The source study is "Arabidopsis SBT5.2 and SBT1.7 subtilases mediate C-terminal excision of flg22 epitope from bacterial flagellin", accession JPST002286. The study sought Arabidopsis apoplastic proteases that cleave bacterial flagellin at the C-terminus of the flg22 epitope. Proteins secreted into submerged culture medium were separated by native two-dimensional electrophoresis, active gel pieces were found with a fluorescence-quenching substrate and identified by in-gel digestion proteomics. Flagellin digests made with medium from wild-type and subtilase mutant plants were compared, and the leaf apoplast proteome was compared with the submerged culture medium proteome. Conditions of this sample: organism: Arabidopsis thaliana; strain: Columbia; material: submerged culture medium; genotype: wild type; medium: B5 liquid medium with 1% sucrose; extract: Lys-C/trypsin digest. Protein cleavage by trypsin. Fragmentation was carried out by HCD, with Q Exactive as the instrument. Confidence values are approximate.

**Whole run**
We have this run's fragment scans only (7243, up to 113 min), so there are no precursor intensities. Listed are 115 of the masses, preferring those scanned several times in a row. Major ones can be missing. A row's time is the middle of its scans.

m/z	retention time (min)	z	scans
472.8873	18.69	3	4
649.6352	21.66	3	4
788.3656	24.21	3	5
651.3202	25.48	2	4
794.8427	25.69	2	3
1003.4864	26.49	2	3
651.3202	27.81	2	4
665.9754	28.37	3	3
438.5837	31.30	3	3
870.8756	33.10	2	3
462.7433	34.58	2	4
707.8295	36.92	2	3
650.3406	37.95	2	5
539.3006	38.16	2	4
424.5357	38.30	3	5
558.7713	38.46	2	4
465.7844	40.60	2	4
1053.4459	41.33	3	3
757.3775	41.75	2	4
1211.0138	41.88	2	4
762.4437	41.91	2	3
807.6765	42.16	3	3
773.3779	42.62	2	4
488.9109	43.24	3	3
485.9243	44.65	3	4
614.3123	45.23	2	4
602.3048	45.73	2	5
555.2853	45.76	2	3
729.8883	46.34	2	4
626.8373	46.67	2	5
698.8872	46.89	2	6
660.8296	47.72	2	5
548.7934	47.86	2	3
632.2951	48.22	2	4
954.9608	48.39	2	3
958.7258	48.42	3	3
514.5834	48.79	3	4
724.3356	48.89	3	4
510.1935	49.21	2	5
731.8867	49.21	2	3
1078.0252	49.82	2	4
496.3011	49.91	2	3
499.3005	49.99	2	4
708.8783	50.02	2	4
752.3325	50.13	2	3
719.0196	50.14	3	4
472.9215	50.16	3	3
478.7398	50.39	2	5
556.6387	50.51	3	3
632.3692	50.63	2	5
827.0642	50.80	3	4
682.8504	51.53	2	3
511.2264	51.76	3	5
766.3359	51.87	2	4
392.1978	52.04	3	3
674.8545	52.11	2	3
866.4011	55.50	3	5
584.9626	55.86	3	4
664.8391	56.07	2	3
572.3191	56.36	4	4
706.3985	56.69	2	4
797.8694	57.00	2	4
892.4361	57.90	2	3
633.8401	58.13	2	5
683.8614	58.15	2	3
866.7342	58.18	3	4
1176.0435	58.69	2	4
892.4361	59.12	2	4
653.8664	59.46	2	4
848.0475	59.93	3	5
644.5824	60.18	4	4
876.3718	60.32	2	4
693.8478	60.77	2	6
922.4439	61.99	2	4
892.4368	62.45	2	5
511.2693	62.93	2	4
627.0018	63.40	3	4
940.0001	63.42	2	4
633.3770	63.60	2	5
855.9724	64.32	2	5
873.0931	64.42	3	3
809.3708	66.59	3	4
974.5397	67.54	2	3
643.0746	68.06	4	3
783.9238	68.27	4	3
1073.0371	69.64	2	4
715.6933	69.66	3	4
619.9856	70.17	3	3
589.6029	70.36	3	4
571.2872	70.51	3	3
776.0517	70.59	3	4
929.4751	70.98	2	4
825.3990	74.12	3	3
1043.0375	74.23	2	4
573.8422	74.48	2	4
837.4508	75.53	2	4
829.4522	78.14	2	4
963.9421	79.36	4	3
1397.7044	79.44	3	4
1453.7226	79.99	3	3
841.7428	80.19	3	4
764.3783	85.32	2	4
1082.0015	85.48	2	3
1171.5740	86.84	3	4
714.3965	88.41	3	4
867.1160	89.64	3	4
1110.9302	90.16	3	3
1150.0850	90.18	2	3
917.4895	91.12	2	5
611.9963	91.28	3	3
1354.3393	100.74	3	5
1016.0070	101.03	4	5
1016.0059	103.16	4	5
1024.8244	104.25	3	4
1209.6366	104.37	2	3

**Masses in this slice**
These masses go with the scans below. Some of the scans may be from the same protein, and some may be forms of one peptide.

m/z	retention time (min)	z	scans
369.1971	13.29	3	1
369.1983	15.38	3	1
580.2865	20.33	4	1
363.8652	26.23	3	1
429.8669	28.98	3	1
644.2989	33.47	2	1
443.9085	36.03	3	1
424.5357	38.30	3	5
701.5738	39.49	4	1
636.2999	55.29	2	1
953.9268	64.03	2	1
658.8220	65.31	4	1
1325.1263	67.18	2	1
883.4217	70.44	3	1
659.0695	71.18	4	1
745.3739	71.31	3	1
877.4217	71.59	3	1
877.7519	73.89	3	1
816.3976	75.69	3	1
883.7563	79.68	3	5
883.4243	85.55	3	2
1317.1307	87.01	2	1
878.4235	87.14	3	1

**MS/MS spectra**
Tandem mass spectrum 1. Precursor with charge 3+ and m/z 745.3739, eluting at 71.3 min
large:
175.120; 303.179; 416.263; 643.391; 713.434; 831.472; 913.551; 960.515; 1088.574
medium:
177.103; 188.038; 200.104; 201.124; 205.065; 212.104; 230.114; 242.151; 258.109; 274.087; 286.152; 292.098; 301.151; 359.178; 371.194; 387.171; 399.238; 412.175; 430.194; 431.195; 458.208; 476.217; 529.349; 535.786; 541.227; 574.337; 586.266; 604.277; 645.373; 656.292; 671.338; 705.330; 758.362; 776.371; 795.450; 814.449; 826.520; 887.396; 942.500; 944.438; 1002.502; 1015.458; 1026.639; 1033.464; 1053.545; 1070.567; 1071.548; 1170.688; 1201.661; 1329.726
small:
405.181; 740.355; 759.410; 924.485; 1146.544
Assignment: GM[Oxidation]SLAQTAEGALQESTNILQR
Estimated probability: 0.99
Alternative assignments: none
From: Flagellin (fliC, Q884Y7, Pseudomonas syringae)
Ion assignments:
175.120	y_1
200.104	int AQ
201.124	int SL
205.065	b_2
212.104	int QT-H2O
230.114	int QT
242.151	int LQ
258.109	int QE
274.087	b_3-H2O
286.152	y_2-NH3
292.098	b_3
301.151	int AQT
303.179	y_2
371.194	int LQE
387.171	b_4-H2O
399.238	y_3-NH3
405.181	b_4
416.263	y_3
430.194	int QTAE
458.208	b_5-H2O
476.217	b_5
529.349	y_4
535.786	y_9-H2O++
586.266	b_6-H2O
604.277	b_6
643.391	y_5
705.330	b_7
758.362	b_8-H2O
776.371	b_8
814.449	y_7-NH3
831.472	y_7
887.396	b_9-H2O
942.500	y_8-H2O
960.515	y_8
1015.458	b_11-H2O
1033.464	b_11
1070.567	y_9-H2O
1071.548	y_9-NH3
1088.574	y_9
1146.544	b_12
1201.661	y_10
1329.726	y_12

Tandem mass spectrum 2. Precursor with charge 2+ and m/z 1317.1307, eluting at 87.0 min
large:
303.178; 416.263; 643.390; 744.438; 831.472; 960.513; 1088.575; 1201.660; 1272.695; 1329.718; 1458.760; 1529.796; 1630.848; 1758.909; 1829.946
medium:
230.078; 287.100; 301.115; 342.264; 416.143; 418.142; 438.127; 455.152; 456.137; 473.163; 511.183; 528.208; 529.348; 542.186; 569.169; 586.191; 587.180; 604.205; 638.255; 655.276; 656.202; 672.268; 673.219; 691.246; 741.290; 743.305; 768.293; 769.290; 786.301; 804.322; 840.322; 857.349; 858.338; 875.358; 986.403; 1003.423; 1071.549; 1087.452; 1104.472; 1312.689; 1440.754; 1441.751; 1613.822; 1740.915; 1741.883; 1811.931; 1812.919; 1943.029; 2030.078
Relative to scan 1, this peptide measures about 399.15 Da heavier. Recurring here: that scan's y_3, y_4, y_5, y_7, y_8, y_9, y_10 and y_12. Moved by the same mass: scan 1's b_2 to 604.205 (b_6 here), b_4 to 804.322 (b_8 here), b_5 to 875.358 (b_9 here), b_6 to 1003.423 (b_10 here), b_7 to 1104.472 (b_11 here).
Assignment: N[Deamidated]ANDGMSLAQTAEGALQESTNILQR
Estimated probability: 0.70
Alternative assignments: NAN[Deamidated]DGMSLAQTAEGALQESTNILQR, probability 0.25
The doubt is over which residue is modified.
From: Flagellin (fliC, Q884Y7, Pseudomonas syringae)
Ion assignments, assuming the first:
230.078	int ND
287.100	int NDG
301.115	b_3
303.178	y_2
416.143	b_4
416.263	y_3
418.142	int NDGM
455.152	b_5-H2O
456.137	b_5-NH3
473.163	b_5
529.348	y_4
586.191	b_6-H2O
587.180	b_6-NH3
604.205	b_6
643.390	y_5
744.438	y_6
804.322	b_8
831.472	y_7
857.349	b_9-H2O
858.338	b_9-NH3
875.358	b_9
960.513	y_8
1003.423	b_10
1071.549	y_9-NH3
1088.575	y_9
1104.472	b_11
1201.660	y_10
1272.695	y_11
1312.689	y_12-NH3
1329.718	y_12
1440.754	y_13-H2O
1441.751	y_13-H2O isotope
1458.760	y_13
1529.796	y_14
1613.822	y_15-NH3
1630.848	y_15
1741.883	y_16-NH3
1758.909	y_16
1811.931	y_17-H2O
1812.919	y_17-NH3
1829.946	y_17
1943.029	y_18

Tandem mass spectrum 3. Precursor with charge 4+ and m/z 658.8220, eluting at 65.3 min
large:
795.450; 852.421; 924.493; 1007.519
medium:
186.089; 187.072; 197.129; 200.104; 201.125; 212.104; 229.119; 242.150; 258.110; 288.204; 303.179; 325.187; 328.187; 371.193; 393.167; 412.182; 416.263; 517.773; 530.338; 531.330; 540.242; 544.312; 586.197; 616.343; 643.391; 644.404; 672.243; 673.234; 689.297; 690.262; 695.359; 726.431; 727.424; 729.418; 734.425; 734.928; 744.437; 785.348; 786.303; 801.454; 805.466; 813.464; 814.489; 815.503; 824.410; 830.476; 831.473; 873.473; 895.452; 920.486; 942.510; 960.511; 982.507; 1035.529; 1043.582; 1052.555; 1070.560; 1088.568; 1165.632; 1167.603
Compared with scan 1, the neutral mass is about 398.16 Da heavier. Recurring here: scan 1's y_2, y_3, y_5, y_7, y_8 and y_9. Moved by the same mass: that scan's b_3 to 690.262 (b_7 here).
Assignment: NANDGMSLAQTAEGALQESTNILQR
Estimated probability: 0.90
Alternative assignments: none
From: Flagellin (fliC, Q884Y7, Pseudomonas syringae)
Ion assignments:
186.089	b_2
242.150	int GAL
258.110	int AEG
303.179	y_2
371.193	int LQE
416.263	y_3
586.197	b_6-NH3
643.391	y_5
672.243	b_7-H2O
673.234	b_7-NH3
690.262	b_7
726.431	y_6-H2O
744.437	y_6
786.303	b_8-NH3
813.464	y_7-H2O
831.473	y_7
942.510	y_8-H2O
960.511	y_8
1070.560	y_9-H2O
1088.568	y_9
Probably mixed in: HSLLGASGEISDFQEILR (3+, m/z 658.01): y_2 288.204, y_6 805.466, b_9 852.421, y_7 920.486, y_8 1007.519

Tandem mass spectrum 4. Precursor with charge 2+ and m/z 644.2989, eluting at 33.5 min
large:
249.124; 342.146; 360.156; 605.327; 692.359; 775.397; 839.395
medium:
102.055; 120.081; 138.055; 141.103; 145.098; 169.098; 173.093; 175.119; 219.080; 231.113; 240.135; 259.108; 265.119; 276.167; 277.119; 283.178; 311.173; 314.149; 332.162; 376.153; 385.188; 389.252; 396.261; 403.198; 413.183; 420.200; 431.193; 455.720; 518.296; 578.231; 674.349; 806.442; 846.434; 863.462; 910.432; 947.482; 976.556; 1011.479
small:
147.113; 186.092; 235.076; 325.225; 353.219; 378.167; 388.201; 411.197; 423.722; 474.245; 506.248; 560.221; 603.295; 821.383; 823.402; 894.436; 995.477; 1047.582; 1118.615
Assignment: EFTAM[Oxidation]SSELTR
Estimated probability: 0.99
Alternative assignments: none
From: Flagellin (fliC, Q884Y7, Pseudomonas syringae)
Ion assignments:
102.055	a_1
120.081	imm. F
145.098	int TA-CO
173.093	int TA
175.119	y_1
219.080	int AM[Oxidation]
235.076	int M[Oxidation]S
249.124	a_2
259.108	b_2-H2O
276.167	y_2
277.119	b_2
360.156	b_3-H2O
378.167	b_3
388.201	y_7-CH4SO++
389.252	y_3
411.197	y_7-H2O++
420.200	y_7++
423.722	y_8-CH4SO++
431.193	b_4-H2O
455.720	y_8++
474.245	y_9-CH4SO++
506.248	y_9++
518.296	y_4
578.231	b_5-H2O
605.327	y_5
674.349	y_6-H2O
692.359	y_6
775.397	y_7-CH4SO
821.383	y_7-H2O
839.395	y_7
846.434	y_8-CH4SO
910.432	y_8
947.482	y_9-CH4SO
1011.479	y_9

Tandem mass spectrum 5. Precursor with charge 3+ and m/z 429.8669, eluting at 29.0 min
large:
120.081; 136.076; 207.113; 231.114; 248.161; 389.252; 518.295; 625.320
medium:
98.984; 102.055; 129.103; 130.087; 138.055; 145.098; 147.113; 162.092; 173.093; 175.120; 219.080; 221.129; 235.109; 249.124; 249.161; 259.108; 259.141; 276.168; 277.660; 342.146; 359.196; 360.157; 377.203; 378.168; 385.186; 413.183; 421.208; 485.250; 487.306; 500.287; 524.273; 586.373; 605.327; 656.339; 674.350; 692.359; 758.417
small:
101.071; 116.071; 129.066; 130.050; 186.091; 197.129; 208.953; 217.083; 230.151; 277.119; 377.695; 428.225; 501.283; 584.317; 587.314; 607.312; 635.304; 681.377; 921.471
Same neutral mass as scan 4, at another charge, but 4 min earlier. Shared peaks include that scan's b_2, b_3, y_1, y_2, y_3, y_4, y_5 and y_6.
Assignment: EFTAM[Oxidation]SSELTR
Estimated probability: 0.99
Alternative assignments: none
From: Flagellin (fliC, Q884Y7, Pseudomonas syringae)
Ion assignments:
102.055	a_1
120.081	imm. F
175.120	y_1
249.124	a_2
259.108	b_2-H2O
259.141	y_2-NH3
276.168	y_2
277.119	b_2
360.157	b_3-H2O
378.168	b_3
389.252	y_3
500.287	y_4-H2O
518.295	y_4
587.314	y_5-H2O
605.327	y_5
674.350	y_6-H2O
692.359	y_6

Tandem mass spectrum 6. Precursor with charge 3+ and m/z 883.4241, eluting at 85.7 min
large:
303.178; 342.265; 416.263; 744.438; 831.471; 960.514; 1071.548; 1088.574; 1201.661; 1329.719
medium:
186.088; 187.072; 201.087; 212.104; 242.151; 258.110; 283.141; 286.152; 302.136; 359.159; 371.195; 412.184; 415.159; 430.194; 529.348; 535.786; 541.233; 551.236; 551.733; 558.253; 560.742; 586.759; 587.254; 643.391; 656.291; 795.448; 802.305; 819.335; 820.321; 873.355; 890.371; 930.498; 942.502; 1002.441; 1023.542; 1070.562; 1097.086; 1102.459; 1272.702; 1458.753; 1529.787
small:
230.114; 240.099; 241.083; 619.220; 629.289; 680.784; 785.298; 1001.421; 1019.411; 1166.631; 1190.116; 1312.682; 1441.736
Against scan 3, this peptide measures about 15.99 Da heavier. Recurring here: that scan's b_2, y_2, y_3, y_5, y_6, y_7, y_8 and y_9.
Assignment: NANDGM[Oxidation]SLAQTAEGALQESTNILQR
Estimated probability: 0.99
Alternative assignments: none
From: Flagellin (fliC, Q884Y7, Pseudomonas syringae)
Ion assignments:
186.088	b_2
187.072	int EG
201.087	int AE
212.104	int QT-H2O
230.114	int QT
240.099	int QE-H2O
242.151	int LQ
258.110	int QE
286.152	y_2-NH3
302.136	int TAE
303.178	y_2
359.159	int TAEG
371.195	int LQE
415.159	b_4
416.263	y_3
430.194	int QTAE
529.348	y_4
535.786	y_9-H2O++
619.220	b_6
643.391	y_5
744.438	y_6
802.305	b_8-NH3
819.335	b_8
831.471	y_7
890.371	b_9
942.502	y_8-H2O
960.514	y_8
1070.562	y_9-H2O
1071.548	y_9-NH3
1088.574	y_9
1102.459	b_11-NH3
1201.661	y_10
1272.702	y_11
1312.682	y_12-NH3
1329.719	y_12
1441.736	y_13-NH3
1458.753	y_13
1529.787	y_14

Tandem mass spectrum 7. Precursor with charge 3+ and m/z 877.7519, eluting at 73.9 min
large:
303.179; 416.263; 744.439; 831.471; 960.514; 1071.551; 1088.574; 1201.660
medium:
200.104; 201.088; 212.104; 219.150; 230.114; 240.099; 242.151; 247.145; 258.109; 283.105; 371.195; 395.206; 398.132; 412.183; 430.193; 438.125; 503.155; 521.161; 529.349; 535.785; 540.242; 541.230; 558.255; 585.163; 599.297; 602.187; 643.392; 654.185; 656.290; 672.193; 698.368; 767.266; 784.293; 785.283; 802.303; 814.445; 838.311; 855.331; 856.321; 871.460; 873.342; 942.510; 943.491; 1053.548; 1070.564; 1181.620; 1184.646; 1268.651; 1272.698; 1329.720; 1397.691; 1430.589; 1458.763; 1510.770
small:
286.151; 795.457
Assignment: NAN[Ammonia-loss]DGM[Oxidation]SLAQTAEGALQESTNILQR
Estimated probability: 0.35
Alternative assignments: N[Ammonia-loss]ANDGM[Oxidation]SLAQTAEGALQESTNILQR, probability 0.35
The doubt is over which residue is modified.
From: Flagellin (fliC, Q884Y7, Pseudomonas syringae), if the peptide is right
Ion assignments, assuming the first:
200.104	int AQ
201.088	int AE
212.104	int QT-H2O
230.114	int QT
240.099	int QE-H2O
242.151	int LQ
258.109	int QE
283.105	b_3
286.151	y_2-NH3
303.179	y_2
371.195	int LQE
398.132	b_4
416.263	y_3
430.193	int QTAE
438.125	b_5-NH3
529.349	y_4
535.785	y_9-H2O++
585.163	b_6-NH3
602.187	b_6
643.392	y_5
672.193	b_7-NH3
744.439	y_6
784.293	b_8-H2O
785.283	b_8-NH3
802.303	b_8
814.445	y_7-NH3
831.471	y_7
855.331	b_9-H2O
856.321	b_9-NH3
873.342	b_9
942.510	y_8-H2O
943.491	y_8-NH3
960.514	y_8
1070.564	y_9-H2O
1071.551	y_9-NH3
1088.574	y_9
1201.660	y_10
1272.698	y_11
1329.720	y_12
1430.589	b_15
1458.763	y_13

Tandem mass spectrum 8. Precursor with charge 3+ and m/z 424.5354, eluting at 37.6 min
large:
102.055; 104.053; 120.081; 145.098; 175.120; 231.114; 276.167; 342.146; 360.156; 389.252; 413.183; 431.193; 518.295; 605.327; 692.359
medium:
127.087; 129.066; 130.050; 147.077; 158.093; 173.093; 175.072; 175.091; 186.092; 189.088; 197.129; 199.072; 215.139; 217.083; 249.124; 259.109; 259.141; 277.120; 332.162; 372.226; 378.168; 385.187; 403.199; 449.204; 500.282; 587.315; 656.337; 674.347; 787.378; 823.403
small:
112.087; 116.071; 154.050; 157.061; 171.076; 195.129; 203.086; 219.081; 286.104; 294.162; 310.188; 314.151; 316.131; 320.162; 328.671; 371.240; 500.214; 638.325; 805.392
Compared with scan 5, this peptide measures about 15.99 Da lighter. Shared peaks include that scan's b_2, b_3, y_1, y_2, y_3, y_4, y_5 and y_6.
Assignment: EFTAMSSELTR
Estimated probability: 0.99
Alternative assignments: none
From: Flagellin (fliC, Q884Y7, Pseudomonas syringae)
Ion assignments:
102.055	a_1
104.053	imm. M
112.087	imm. R-NH3
120.081	imm. F
145.098	int TA-CO
147.077	int SS-CO
157.061	int SS-H2O
158.093	y_1-NH3
173.093	int TA
175.072	int SS
175.091	int AM-CO
175.120	y_1
189.088	int SE-CO
195.129	y_3++
197.129	int LT-H2O
199.072	int SE-H2O
203.086	int AM
215.139	int LT
217.083	int SE
219.081	int MS
249.124	a_2
259.109	b_2-H2O
259.141	y_2-NH3
276.167	y_2
277.120	b_2
294.162	y_5-H2O++
320.162	int FTA
360.156	b_3-H2O
371.240	y_3-H2O
372.226	y_3-NH3
378.168	b_3
389.252	y_3
403.199	y_7-H2O++
431.193	b_4-H2O
449.204	b_4
500.282	y_4-H2O
518.295	y_4
587.315	y_5-H2O
605.327	y_5
674.347	y_6-H2O
692.359	y_6
805.392	y_7-H2O
823.403	y_7

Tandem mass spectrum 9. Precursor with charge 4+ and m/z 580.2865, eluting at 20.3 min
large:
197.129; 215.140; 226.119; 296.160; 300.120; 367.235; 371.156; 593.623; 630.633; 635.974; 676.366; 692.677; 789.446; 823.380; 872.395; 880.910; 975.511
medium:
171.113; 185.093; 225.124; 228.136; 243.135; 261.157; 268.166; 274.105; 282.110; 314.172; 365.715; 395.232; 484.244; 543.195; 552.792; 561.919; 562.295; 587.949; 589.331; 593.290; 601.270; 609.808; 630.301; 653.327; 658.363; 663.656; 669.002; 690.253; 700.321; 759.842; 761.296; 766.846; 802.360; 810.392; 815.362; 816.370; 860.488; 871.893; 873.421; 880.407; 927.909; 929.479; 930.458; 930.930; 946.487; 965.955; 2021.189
Assignment: ELAVQSRNDSNSATDREALNK
Estimated probability: 0.99
Alternative assignments: none
From: Flagellin (fliC, Q884Y7, Pseudomonas syringae)
Ion assignments:
215.140	a_2
225.124	b_2-H2O
243.135	b_2
261.157	y_2
296.160	b_3-H2O
314.172	b_3
365.715	y_6++
395.232	b_4-H2O
552.792	y_10++
593.290	y_16+++
609.808	y_11++
635.974	y_17+++
653.327	y_12++
669.002	y_18+++
692.677	y_19+++
880.910	y_16-NH3++
929.479	y_8-NH3

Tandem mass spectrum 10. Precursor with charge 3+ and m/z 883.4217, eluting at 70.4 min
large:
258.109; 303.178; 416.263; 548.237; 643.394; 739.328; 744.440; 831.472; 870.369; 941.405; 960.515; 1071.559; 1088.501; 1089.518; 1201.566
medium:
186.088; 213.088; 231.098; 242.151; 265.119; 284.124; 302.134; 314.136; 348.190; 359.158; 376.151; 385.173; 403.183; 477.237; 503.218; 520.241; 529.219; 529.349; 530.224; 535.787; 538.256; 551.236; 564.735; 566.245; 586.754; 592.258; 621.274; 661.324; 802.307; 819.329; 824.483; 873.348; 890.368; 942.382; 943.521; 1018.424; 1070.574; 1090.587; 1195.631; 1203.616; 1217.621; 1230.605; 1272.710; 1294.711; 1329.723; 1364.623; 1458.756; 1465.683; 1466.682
The same precursor as scan 6, but 15 min earlier. Shared peaks include scan 6's y_4, y_5, y_6, y_7, y_8, y_11, y_12 and y_13.
Assignment: NANDGM[Oxidation]SLAQTAEGALQESTNILQR
Estimated probability: 0.99
Alternative assignments: none
From: Flagellin (fliC, Q884Y7, Pseudomonas syringae)
Ion assignments:
186.088	b_2
242.151	int GAL
258.109	int AEG
303.178	y_2
359.158	int TAEG
416.263	y_3
529.349	y_4
535.787	y_9-H2O++
643.394	y_5
744.440	y_6
802.307	b_8-NH3
819.329	b_8
831.472	y_7
873.348	b_9-NH3
890.368	b_9
960.515	y_8
1018.424	b_10
1070.574	y_9-H2O
1071.559	y_9-NH3
1272.710	y_11
1329.723	y_12
1458.756	y_13
Probably mixed in: ATETYIFAMFDENSK (2+, m/z 883.90): b_3 302.134, y_3 348.190, b_4 403.183, b_5 566.245, y_5 592.258, y_6 739.328, y_7 870.369, y_8 941.405, y_10 1201.566, y_11 1364.623

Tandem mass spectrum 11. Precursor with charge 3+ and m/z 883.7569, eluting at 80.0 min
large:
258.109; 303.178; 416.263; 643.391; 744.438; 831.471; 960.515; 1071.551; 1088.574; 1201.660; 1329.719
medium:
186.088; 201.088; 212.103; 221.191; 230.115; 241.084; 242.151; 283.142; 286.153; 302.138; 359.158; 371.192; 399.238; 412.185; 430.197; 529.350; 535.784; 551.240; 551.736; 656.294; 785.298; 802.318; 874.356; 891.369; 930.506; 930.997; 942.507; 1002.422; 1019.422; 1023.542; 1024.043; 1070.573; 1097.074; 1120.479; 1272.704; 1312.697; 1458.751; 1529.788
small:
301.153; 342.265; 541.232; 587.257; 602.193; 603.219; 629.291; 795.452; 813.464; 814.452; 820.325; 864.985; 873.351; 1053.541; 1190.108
Relative to scan 6, this peptide measures about 1.00 Da heavier. Shared peaks include scan 6's y_7, y_8, y_9, y_10, y_11, y_12, y_13 and y_14. Moved by the same mass: scan 6's b_8 to 820.325.
Assignment: NAN[Deamidated]DGM[Oxidation]SLAQTAEGALQESTNILQR
Estimated probability: 0.70
Alternative assignments: N[Deamidated]ANDGM[Oxidation]SLAQTAEGALQESTNILQR, probability 0.20; NANDGM[Oxidation]SLAQTAEGALQESTNILQR as its M+1 isotope, probability 0.05
From: Flagellin (fliC, Q884Y7, Pseudomonas syringae)
Ion assignments, assuming the first:
186.088	b_2
201.088	int AE
212.103	int QT-H2O
230.115	int QT
242.151	int LQ
258.109	int QE
283.142	int AQT-H2O
286.153	y_2-NH3
301.153	int AQT
302.138	int TAE
303.178	y_2
359.158	int TAEG
371.192	int LQE
399.238	y_3-NH3
416.263	y_3
430.197	int QTAE
529.350	y_4
535.784	y_9-H2O++
602.193	b_6-H2O
643.391	y_5
744.438	y_6
813.464	y_7-H2O
814.452	y_7-NH3
820.325	b_8
831.471	y_7
873.351	b_9-H2O
874.356	b_9-H2O isotope
942.507	y_8-H2O
960.515	y_8
1019.422	b_10
1070.573	y_9-H2O
1071.551	y_9-NH3
1088.574	y_9
1201.660	y_10
1272.704	y_11
1312.697	y_12-NH3
1329.719	y_12
1458.751	y_13
1529.788	y_14

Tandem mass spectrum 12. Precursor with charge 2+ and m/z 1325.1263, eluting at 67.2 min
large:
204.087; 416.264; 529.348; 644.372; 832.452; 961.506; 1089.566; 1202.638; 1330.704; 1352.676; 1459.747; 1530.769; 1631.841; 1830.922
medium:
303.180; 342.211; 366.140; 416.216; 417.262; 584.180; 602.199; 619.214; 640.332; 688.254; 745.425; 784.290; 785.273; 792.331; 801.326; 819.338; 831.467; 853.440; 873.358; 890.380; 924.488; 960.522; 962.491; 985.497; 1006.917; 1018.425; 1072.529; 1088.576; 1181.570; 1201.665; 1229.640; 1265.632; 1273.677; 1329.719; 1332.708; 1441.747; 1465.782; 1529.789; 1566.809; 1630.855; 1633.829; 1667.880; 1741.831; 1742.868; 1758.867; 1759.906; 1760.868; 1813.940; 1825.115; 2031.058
Relative to scan 6, the neutral mass is about 0.99 Da heavier. Recurring here: that scan's b_6, b_8, b_9, y_2, y_3 and y_4. Shifted by that mass: scan 6's y_5 to 644.372, y_6 to 745.425, y_7 to 832.452, y_8 to 961.506, y_9 to 1089.566.
Assignment: NANDGM[Oxidation]SLAQTAEGALQESTN[Deamidated]ILQR
Estimated probability: 0.99
Alternative assignments: none
From: Flagellin (fliC, Q884Y7, Pseudomonas syringae)
Ion assignments:
303.180	y_2
416.264	y_3
529.348	y_4
602.199	b_6-NH3
619.214	b_6
644.372	y_5
745.425	y_6
801.326	b_8-H2O
819.338	b_8
832.452	y_7
873.358	b_9-NH3
890.380	b_9
961.506	y_8
1018.425	b_10
1072.529	y_9-NH3
1089.566	y_9
1202.638	y_10
1273.677	y_11
1330.704	y_12
1441.747	y_13-H2O
1459.747	y_13
1530.769	y_14
1631.841	y_15
1742.868	y_16-NH3
1759.906	y_16
1813.940	y_17-NH3
1830.922	y_17
2031.058	y_19

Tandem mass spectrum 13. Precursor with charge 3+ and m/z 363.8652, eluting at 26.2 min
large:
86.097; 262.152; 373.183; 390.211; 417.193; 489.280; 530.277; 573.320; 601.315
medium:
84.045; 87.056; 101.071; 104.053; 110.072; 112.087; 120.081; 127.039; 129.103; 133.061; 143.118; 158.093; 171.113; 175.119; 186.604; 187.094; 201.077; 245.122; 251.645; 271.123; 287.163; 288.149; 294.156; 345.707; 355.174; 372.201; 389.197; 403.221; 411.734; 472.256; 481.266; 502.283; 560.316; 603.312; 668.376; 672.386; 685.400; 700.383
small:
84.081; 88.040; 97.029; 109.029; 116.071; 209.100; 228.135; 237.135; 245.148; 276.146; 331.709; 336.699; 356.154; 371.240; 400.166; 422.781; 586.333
Assignment: MRELAVQSR
Estimated probability: 0.99
Alternative assignments: none
From: Flagellin (fliC, Q884Y7, Pseudomonas syringae)
Ion assignments:
84.045	imm. E-H2O
86.097	imm. L/I
101.071	imm. Q
104.053	imm. M
112.087	imm. R-NH3
143.118	int AV-CO
158.093	y_1-NH3
171.113	int AV
175.119	y_1
186.604	y_3-H2O++
187.094	y_3-NH3++
209.100	b_3++
228.135	int VQ
245.122	y_2-NH3
262.152	y_2
271.123	b_2-NH3
288.149	b_2
372.201	y_3-H2O
373.183	y_3-NH3
389.197	a_3
390.211	y_3
400.166	b_3-NH3
417.193	b_3
472.256	y_4-NH3
489.280	y_4
502.283	a_4
530.277	b_4
560.316	y_5
573.320	a_5
601.315	b_5
672.386	a_6
700.383	b_6

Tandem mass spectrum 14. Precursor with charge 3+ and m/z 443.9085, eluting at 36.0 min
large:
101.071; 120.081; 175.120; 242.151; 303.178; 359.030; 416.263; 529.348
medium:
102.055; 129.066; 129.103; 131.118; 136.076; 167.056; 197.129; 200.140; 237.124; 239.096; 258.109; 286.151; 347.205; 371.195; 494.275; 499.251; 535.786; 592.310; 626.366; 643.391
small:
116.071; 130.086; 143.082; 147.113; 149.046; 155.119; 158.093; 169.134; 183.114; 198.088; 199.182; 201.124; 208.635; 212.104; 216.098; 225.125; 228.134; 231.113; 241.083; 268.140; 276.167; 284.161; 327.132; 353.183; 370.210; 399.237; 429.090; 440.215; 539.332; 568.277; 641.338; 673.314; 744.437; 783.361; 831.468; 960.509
Relative to scan 3, this peptide measures about 1302.56 Da lighter. Shared peaks include scan 3's y_2, y_3, y_5, y_6, y_7 and y_8.
Assignment: GALQESTNILQR
Estimated probability: 0.99
Alternative assignments: none
From: Flagellin (fliC, Q884Y7, Pseudomonas syringae)
Ion assignments:
101.071	a_2
102.055	imm. E
129.066	b_2
158.093	y_1-NH3
175.120	y_1
198.088	int TN-H2O
200.140	int NI-CO
208.635	y_3++
216.098	int TN
228.134	int NI
242.151	b_3
258.109	int QE
286.151	y_2-NH3
303.178	y_2
353.183	b_4-NH3
370.210	b_4
371.195	int LQE
399.237	y_3-NH3
416.263	y_3
499.251	b_5
529.348	y_4
535.786	y_9-H2O++
568.277	b_6-H2O
626.366	y_5-NH3
643.391	y_5
744.437	y_6
783.361	b_8-H2O
831.468	y_7
960.509	y_8

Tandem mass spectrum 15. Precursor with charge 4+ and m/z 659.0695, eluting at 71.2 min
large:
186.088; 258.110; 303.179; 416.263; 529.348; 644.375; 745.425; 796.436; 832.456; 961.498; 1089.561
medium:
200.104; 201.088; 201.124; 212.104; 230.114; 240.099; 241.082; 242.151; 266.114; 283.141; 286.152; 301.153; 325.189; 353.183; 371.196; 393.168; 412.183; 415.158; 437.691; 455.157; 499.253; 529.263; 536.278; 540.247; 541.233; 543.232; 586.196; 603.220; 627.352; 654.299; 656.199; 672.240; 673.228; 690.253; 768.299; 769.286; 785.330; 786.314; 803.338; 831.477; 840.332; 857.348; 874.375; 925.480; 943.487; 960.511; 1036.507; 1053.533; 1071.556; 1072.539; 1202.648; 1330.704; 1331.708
Compared with scan 3, this peptide measures about 0.99 Da heavier. The peaks in common include scan 3's b_2, b_7, y_2 and y_3. Moved by the same mass: that scan's y_5 to 644.375, y_6 to 745.425, y_7 to 832.456, y_8 to 961.498, y_9 to 1089.561.
Assignment: NANDGMSLAQTAEGALQESTN[Deamidated]ILQR
Estimated probability: 0.99
Alternative assignments: none
From: Flagellin (fliC, Q884Y7, Pseudomonas syringae)
Ion assignments:
186.088	b_2
200.104	int AQ
201.088	int AE
201.124	int SL
212.104	int QT-H2O
230.114	int QT
240.099	int QE-H2O
242.151	int LQ
258.110	int QE
283.141	int AQT-H2O
286.152	y_2-NH3
301.153	int AQT
303.179	y_2
353.183	int LQE-H2O
371.196	int LQE
415.158	b_4
416.263	y_3
455.157	b_5-NH3
529.348	y_4
536.278	y_9-H2O++
586.196	b_6-NH3
603.220	b_6
627.352	y_5-NH3
644.375	y_5
672.240	b_7-H2O
673.228	b_7-NH3
690.253	b_7
745.425	y_6
785.330	b_8-H2O
786.314	b_8-NH3
803.338	b_8
832.456	y_7
857.348	b_9-NH3
874.375	b_9
943.487	y_8-H2O
961.498	y_8
1071.556	y_9-H2O
1072.539	y_9-NH3
1089.561	y_9
1202.648	y_10
1330.704	y_12
1331.708	y_12 isotope

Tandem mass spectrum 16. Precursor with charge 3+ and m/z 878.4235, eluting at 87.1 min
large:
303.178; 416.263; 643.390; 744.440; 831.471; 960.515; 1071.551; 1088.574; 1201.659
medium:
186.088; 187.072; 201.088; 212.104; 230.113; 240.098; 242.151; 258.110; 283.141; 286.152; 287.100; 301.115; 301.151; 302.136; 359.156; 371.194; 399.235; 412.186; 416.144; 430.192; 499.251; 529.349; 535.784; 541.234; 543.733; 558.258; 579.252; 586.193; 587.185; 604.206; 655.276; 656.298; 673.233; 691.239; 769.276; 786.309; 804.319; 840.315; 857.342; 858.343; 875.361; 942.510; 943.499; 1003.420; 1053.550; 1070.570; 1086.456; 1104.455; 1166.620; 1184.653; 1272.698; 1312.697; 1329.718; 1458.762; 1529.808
The same neutral mass as scan 15, in a different charge state, but 16 min later. A modification may sit on another residue here, which would move the fragments between the two sites. Recurring here: that scan's y_2, y_3 and y_4.
Assignment: N[Deamidated]ANDGMSLAQTAEGALQESTNILQR
Estimated probability: 0.65
Alternative assignments: NAN[Deamidated]DGMSLAQTAEGALQESTNILQR, probability 0.30
The doubt is over which residue is modified.
From: Flagellin (fliC, Q884Y7, Pseudomonas syringae)
Ion assignments, assuming the first:
186.088	int AN
187.072	b_2
201.088	int AE
212.104	int QT-H2O
230.113	int QT
240.098	int QE-H2O
242.151	int LQ
258.110	int QE
283.141	int AQT-H2O
286.152	y_2-NH3
287.100	int NDG
301.115	b_3
301.151	int AQT
302.136	int TAE
303.178	y_2
359.156	int TAEG
371.194	int LQE
399.235	y_3-NH3
416.144	b_4
416.263	y_3
430.192	int QTAE
529.349	y_4
535.784	y_9-H2O++
586.193	b_6-H2O
587.185	b_6-NH3
604.206	b_6
643.390	y_5
673.233	b_7-H2O
691.239	b_7
744.440	y_6
786.309	b_8-H2O
804.319	b_8
831.471	y_7
857.342	b_9-H2O
875.361	b_9
942.510	y_8-H2O
960.515	y_8
1003.420	b_10
1070.570	y_9-H2O
1071.551	y_9-NH3
1086.456	b_11-H2O
1088.574	y_9
1201.659	y_10
1272.698	y_11
1312.697	y_12-NH3
1329.718	y_12
1458.762	y_13
1529.808	y_14

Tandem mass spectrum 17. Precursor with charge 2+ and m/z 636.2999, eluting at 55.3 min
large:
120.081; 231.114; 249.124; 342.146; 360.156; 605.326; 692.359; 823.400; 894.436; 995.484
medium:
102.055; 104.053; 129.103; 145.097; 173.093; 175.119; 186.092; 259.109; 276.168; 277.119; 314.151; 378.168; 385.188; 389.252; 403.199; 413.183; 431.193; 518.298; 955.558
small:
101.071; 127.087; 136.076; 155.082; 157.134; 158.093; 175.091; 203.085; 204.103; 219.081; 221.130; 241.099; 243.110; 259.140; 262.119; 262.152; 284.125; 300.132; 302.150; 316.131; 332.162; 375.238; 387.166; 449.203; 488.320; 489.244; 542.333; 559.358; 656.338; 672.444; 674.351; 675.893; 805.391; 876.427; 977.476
The same neutral mass as scan 8, in a different charge state, but 18 min later. Shared peaks include scan 8's b_4, y_1, y_2, y_3, y_4, y_5, y_6 and y_7.
Assignment: EFTAMSSELTR
Estimated probability: 0.99
Alternative assignments: none
From: Flagellin (fliC, Q884Y7, Pseudomonas syringae)
Ion assignments:
102.055	a_1
104.053	imm. M
120.081	imm. F
145.097	int TA-CO
155.082	int TA-H2O
158.093	y_1-NH3
173.093	int TA
175.091	int AM-CO
175.119	y_1
203.085	int AM
219.081	int MS
249.124	a_2
259.109	b_2-H2O
259.140	y_2-NH3
276.168	y_2
277.119	b_2
360.156	b_3-H2O
378.168	b_3
389.252	y_3
403.199	y_7-H2O++
431.193	b_4-H2O
449.203	b_4
489.244	y_9-H2O++
518.298	y_4
605.326	y_5
674.351	y_6-H2O
692.359	y_6
805.391	y_7-H2O
823.400	y_7
876.427	y_8-H2O
894.436	y_8
977.476	y_9-H2O
995.484	y_9

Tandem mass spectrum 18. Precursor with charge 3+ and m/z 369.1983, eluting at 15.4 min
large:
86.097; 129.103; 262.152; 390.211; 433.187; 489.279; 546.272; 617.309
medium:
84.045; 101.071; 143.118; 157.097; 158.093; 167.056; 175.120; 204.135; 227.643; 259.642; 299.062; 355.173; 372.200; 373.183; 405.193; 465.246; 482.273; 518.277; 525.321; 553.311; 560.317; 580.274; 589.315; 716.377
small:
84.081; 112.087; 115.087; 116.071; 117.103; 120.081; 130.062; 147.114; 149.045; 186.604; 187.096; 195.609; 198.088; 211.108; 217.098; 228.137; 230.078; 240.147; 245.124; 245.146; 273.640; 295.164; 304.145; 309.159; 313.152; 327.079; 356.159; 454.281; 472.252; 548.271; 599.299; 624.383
Against scan 13, the neutral mass is about 16.00 Da heavier. Shared peaks include scan 13's y_1, y_2, y_3, y_4 and y_5. Shifted by that mass, divided by the ion's charge: scan 13's b_2 to 304.145, b_3 to 433.187, b_3++ to 217.098, b_4 to 546.272, b_5 to 617.309.
Assignment: M[Oxidation]RELAVQSR
Estimated probability: 0.99
Alternative assignments: none
From: Flagellin (fliC, Q884Y7, Pseudomonas syringae)
Ion assignments:
84.045	imm. E-H2O
86.097	imm. L/I
101.071	imm. Q
112.087	imm. R-NH3
158.093	y_1-NH3
175.120	y_1
186.604	y_3-H2O++
187.096	y_3-NH3++
195.609	y_3++
217.098	b_3++
228.137	int VQ
240.147	b_2-CH4SO
245.124	y_2-NH3
245.146	y_4++
262.152	y_2
273.640	b_4++
304.145	b_2
309.159	b_5++
372.200	y_3-H2O
373.183	y_3-NH3
390.211	y_3
405.193	a_3
433.187	b_3
472.252	y_4-NH3
482.273	b_4-CH4SO
489.279	y_4
518.277	a_4
546.272	b_4
553.311	b_5-CH4SO
560.317	y_5
589.315	a_5
599.299	b_5-H2O
617.309	b_5
716.377	b_6

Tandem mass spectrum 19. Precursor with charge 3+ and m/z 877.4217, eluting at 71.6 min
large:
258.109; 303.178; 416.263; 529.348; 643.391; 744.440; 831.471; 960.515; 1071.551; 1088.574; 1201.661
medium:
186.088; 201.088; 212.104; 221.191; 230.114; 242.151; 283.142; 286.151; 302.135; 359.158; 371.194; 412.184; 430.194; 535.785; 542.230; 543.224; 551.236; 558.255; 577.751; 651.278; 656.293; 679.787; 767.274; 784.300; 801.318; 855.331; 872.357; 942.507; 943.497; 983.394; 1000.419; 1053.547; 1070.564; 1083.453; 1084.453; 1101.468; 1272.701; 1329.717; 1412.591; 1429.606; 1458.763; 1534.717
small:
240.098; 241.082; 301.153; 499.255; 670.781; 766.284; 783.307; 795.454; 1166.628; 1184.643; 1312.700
Relative to scan 10, the neutral mass is about 18.00 Da lighter. Recurring here: that scan's y_4, y_5, y_6, y_7, y_8, y_11, y_12 and y_13. Moved by the same mass: that scan's b_8 to 801.318, b_9 to 872.357, b_10 to 1000.419.
Assignment: NAND[Dehydrated]GM[Oxidation]SLAQTAEGALQESTNILQR
Estimated probability: 0.70
Alternative assignments: NANDGM[Oxidation]S[Dehydrated]LAQTAEGALQESTNILQR, probability 0.15
The doubt is over which residue is modified.
From: Flagellin (fliC, Q884Y7, Pseudomonas syringae)
Ion assignments, assuming the first:
186.088	b_2
201.088	int AE
212.104	int QT-H2O
230.114	int QT
240.098	int QE-H2O
242.151	int LQ
258.109	int QE
283.142	int AQT-H2O
286.151	y_2-NH3
301.153	int AQT
302.135	int TAE
303.178	y_2
359.158	int TAEG
371.194	int LQE
416.263	y_3
430.194	int QTAE
529.348	y_4
535.785	y_9-H2O++
643.391	y_5
744.440	y_6
783.307	b_8-H2O
784.300	b_8-NH3
801.318	b_8
831.471	y_7
855.331	b_9-NH3
872.357	b_9
942.507	y_8-H2O
960.515	y_8
983.394	b_10-NH3
1000.419	b_10
1070.564	y_9-H2O
1071.551	y_9-NH3
1083.453	b_11-H2O
1084.453	b_11-H2O isotope
1088.574	y_9
1101.468	b_11
1201.661	y_10
1272.701	y_11
1312.700	y_12-NH3
1329.717	y_12
1412.591	b_15-NH3
1429.606	b_15
1458.763	y_13

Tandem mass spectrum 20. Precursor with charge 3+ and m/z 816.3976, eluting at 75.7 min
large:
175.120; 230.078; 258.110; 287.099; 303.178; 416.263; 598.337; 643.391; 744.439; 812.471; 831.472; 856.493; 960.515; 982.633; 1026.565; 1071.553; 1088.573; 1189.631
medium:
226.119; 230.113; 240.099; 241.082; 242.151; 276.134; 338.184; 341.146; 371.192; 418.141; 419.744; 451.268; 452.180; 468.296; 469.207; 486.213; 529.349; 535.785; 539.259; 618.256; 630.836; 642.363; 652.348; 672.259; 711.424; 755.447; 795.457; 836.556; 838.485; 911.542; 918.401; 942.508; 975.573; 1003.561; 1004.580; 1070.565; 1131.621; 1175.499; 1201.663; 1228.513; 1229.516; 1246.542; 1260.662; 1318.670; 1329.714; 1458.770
Relative to scan 3, the neutral mass is about 185.09 Da lighter. The peaks in common include that scan's y_2, y_3, y_5, y_6, y_7, y_8 and y_9.
Assignment: NDGMSLAQTAEGALQESTNILQR
Estimated probability: 0.99
Alternative assignments: none
From: Flagellin (fliC, Q884Y7, Pseudomonas syringae)
Ion assignments:
175.120	y_1
230.078	b_2
230.113	int QT
240.099	int QE-H2O
242.151	int LQ
258.110	int QE
287.099	b_3
303.178	y_2
371.192	int LQE
416.263	y_3
418.141	b_4
529.349	y_4
535.785	y_9-H2O++
618.256	b_6
643.391	y_5
744.439	y_6
831.472	y_7
918.401	b_9
942.508	y_8-H2O
960.515	y_8
1070.565	y_9-H2O
1071.553	y_9-NH3
1088.573	y_9
1175.499	b_12
1201.663	y_10
1229.516	b_13-NH3
1246.542	b_13
1329.714	y_12
1458.770	y_13

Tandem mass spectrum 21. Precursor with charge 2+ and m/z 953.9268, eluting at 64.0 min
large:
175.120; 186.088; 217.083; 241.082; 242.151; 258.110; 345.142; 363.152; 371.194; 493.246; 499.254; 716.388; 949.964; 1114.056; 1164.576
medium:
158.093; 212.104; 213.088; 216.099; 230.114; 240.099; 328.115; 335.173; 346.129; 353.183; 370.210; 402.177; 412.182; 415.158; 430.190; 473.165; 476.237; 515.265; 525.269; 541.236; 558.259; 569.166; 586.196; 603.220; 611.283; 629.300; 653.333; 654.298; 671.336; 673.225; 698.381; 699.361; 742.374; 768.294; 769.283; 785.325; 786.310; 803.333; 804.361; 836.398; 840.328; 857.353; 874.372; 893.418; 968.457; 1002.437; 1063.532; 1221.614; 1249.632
Against scan 15, the neutral mass is about 726.41 Da lighter. Recurring here: that scan's b_2, b_4, b_6, b_8 and b_9. Shifted by that mass: that scan's y_9 to 363.152 (y_3 here), y_10 to 476.237 (y_4 here).
Assignment: NANDGMSLAQTAEGALQES
Estimated probability: 0.99
Alternative assignments: none
From: Flagellin (fliC, Q884Y7, Pseudomonas syringae)
Ion assignments:
158.093	a_2
186.088	b_2
217.083	y_2-H2O
240.099	int AEG-H2O
242.151	int GAL
258.110	int AEG
345.142	y_3-H2O
346.129	y_3-NH3
353.183	int LQE-H2O
363.152	y_3
370.210	int GALQ
371.194	int LQE
415.158	b_4
476.237	y_4
586.196	b_6-NH3
603.220	b_6
673.225	b_7-NH3
785.325	b_8-H2O
786.310	b_8-NH3
803.333	b_8
804.361	y_8
857.353	b_9-NH3
874.372	b_9
1002.437	b_10

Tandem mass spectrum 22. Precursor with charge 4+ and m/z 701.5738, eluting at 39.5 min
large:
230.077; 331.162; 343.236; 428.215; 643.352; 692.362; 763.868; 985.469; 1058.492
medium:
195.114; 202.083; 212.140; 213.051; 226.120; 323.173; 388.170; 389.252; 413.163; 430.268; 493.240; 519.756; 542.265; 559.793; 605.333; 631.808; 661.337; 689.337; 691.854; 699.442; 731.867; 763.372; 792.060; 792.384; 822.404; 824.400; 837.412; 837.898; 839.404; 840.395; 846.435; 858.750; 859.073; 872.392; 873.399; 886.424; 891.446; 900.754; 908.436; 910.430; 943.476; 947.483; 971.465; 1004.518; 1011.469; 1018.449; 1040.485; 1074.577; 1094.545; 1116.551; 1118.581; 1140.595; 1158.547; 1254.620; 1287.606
Relative to scan 4, this peptide measures about 1515.68 Da heavier. Shared peaks include that scan's y_3, y_5, y_6, y_7, y_8 and y_9.
Assignment: NDSNSATDREALNKEFTAM[Oxidation]SSELTR
Estimated probability: 0.90
Alternative assignments: none
From: Flagellin (fliC, Q884Y7, Pseudomonas syringae)
Ion assignments:
202.083	a_2
213.051	b_2-NH3
230.077	b_2
389.252	y_3
605.333	y_5
692.362	y_6
839.404	y_7
846.435	y_8-CH4SO
858.750	y_23+++
910.430	y_8
947.483	y_9-CH4SO
1011.469	y_9
1158.547	y_10
1287.606	y_11

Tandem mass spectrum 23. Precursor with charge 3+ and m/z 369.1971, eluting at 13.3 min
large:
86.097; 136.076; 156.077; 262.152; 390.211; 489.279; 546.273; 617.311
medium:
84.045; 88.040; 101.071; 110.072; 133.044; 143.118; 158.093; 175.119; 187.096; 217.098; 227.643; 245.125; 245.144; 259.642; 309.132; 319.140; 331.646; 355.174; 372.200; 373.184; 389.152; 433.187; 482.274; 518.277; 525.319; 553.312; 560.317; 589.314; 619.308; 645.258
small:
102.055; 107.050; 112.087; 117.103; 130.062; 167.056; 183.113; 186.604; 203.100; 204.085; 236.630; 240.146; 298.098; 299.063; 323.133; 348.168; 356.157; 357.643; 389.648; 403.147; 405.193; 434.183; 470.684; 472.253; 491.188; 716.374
The same precursor as scan 18, but 2 min earlier. The peaks in common include that scan's b_5, b_6, y_1, y_2, y_3, y_4, y_4++ and y_5.
Assignment: M[Oxidation]RELAVQSR
Estimated probability: 0.99
Alternative assignments: none
From: Flagellin (fliC, Q884Y7, Pseudomonas syringae)
Ion assignments:
84.045	imm. E-H2O
86.097	imm. L/I
101.071	imm. Q
102.055	imm. E
112.087	imm. R-NH3
158.093	y_1-NH3
175.119	y_1
186.604	y_3-H2O++
187.096	y_3-NH3++
217.098	b_3++
236.630	y_4-NH3++
240.146	b_2-CH4SO
245.125	y_2-NH3
245.144	y_4++
262.152	y_2
372.200	y_3-H2O
373.184	y_3-NH3
390.211	y_3
405.193	a_3
433.187	b_3
472.253	y_4-NH3
482.274	b_4-CH4SO
489.279	y_4
518.277	a_4
546.273	b_4
553.312	b_5-CH4SO
560.317	y_5
589.314	a_5
617.311	b_5
716.374	b_6

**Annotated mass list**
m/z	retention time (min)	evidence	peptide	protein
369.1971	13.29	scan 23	M[Oxidation]RELAVQSR	fliC
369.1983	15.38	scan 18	M[Oxidation]RELAVQSR	fliC
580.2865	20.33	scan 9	ELAVQSRNDSNSATDREALNK	fliC
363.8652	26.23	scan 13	MRELAVQSR	fliC
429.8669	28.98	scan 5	EFTAM[Oxidation]SSELTR	fliC
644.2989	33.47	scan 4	EFTAM[Oxidation]SSELTR	fliC
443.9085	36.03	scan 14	GALQESTNILQR	fliC
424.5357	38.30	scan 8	EFTAMSSELTR	fliC
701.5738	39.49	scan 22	NDSNSATDREALNKEFTAM[Oxidation]SSELTR	fliC
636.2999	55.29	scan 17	EFTAMSSELTR	fliC
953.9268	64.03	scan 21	NANDGMSLAQTAEGALQES	fliC
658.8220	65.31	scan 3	NANDGMSLAQTAEGALQESTNILQR	fliC
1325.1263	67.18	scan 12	NANDGM[Oxidation]SLAQTAEGALQESTN[Deamidated]ILQR	fliC
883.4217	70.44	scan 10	NANDGM[Oxidation]SLAQTAEGALQESTNILQR	fliC
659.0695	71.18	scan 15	NANDGMSLAQTAEGALQESTN[Deamidated]ILQR	fliC
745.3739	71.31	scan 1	GM[Oxidation]SLAQTAEGALQESTNILQR	fliC
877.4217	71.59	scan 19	NAND[Dehydrated]GM[Oxidation]SLAQTAEGALQESTNILQR (site uncertain)	fliC
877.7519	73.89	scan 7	NAN[Ammonia-loss]DGM[Oxidation]SLAQTAEGALQESTNILQR (only a guess)	fliC, if the peptide is right
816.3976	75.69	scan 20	NDGMSLAQTAEGALQESTNILQR	fliC
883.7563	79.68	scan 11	NAN[Deamidated]DGM[Oxidation]SLAQTAEGALQESTNILQR (modification uncertain)	fliC
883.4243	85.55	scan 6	NANDGM[Oxidation]SLAQTAEGALQESTNILQR	fliC
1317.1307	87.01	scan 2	N[Deamidated]ANDGMSLAQTAEGALQESTNILQR (site uncertain)	fliC
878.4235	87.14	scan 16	N[Deamidated]ANDGMSLAQTAEGALQESTNILQR (site uncertain)	fliC

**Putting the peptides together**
- Scans 1, 2, 3, 4, 5, 6, 8, 9, 10, 11, 12, 13, 14, 15, 16, 17, 18, 19, 20, 21, 22 and 23: 9 peptides of Flagellin (fliC, Q884Y7, Pseudomonas syringae). These scans cover residues 67-125 of its 282 residues. Scan 7 may belong here too.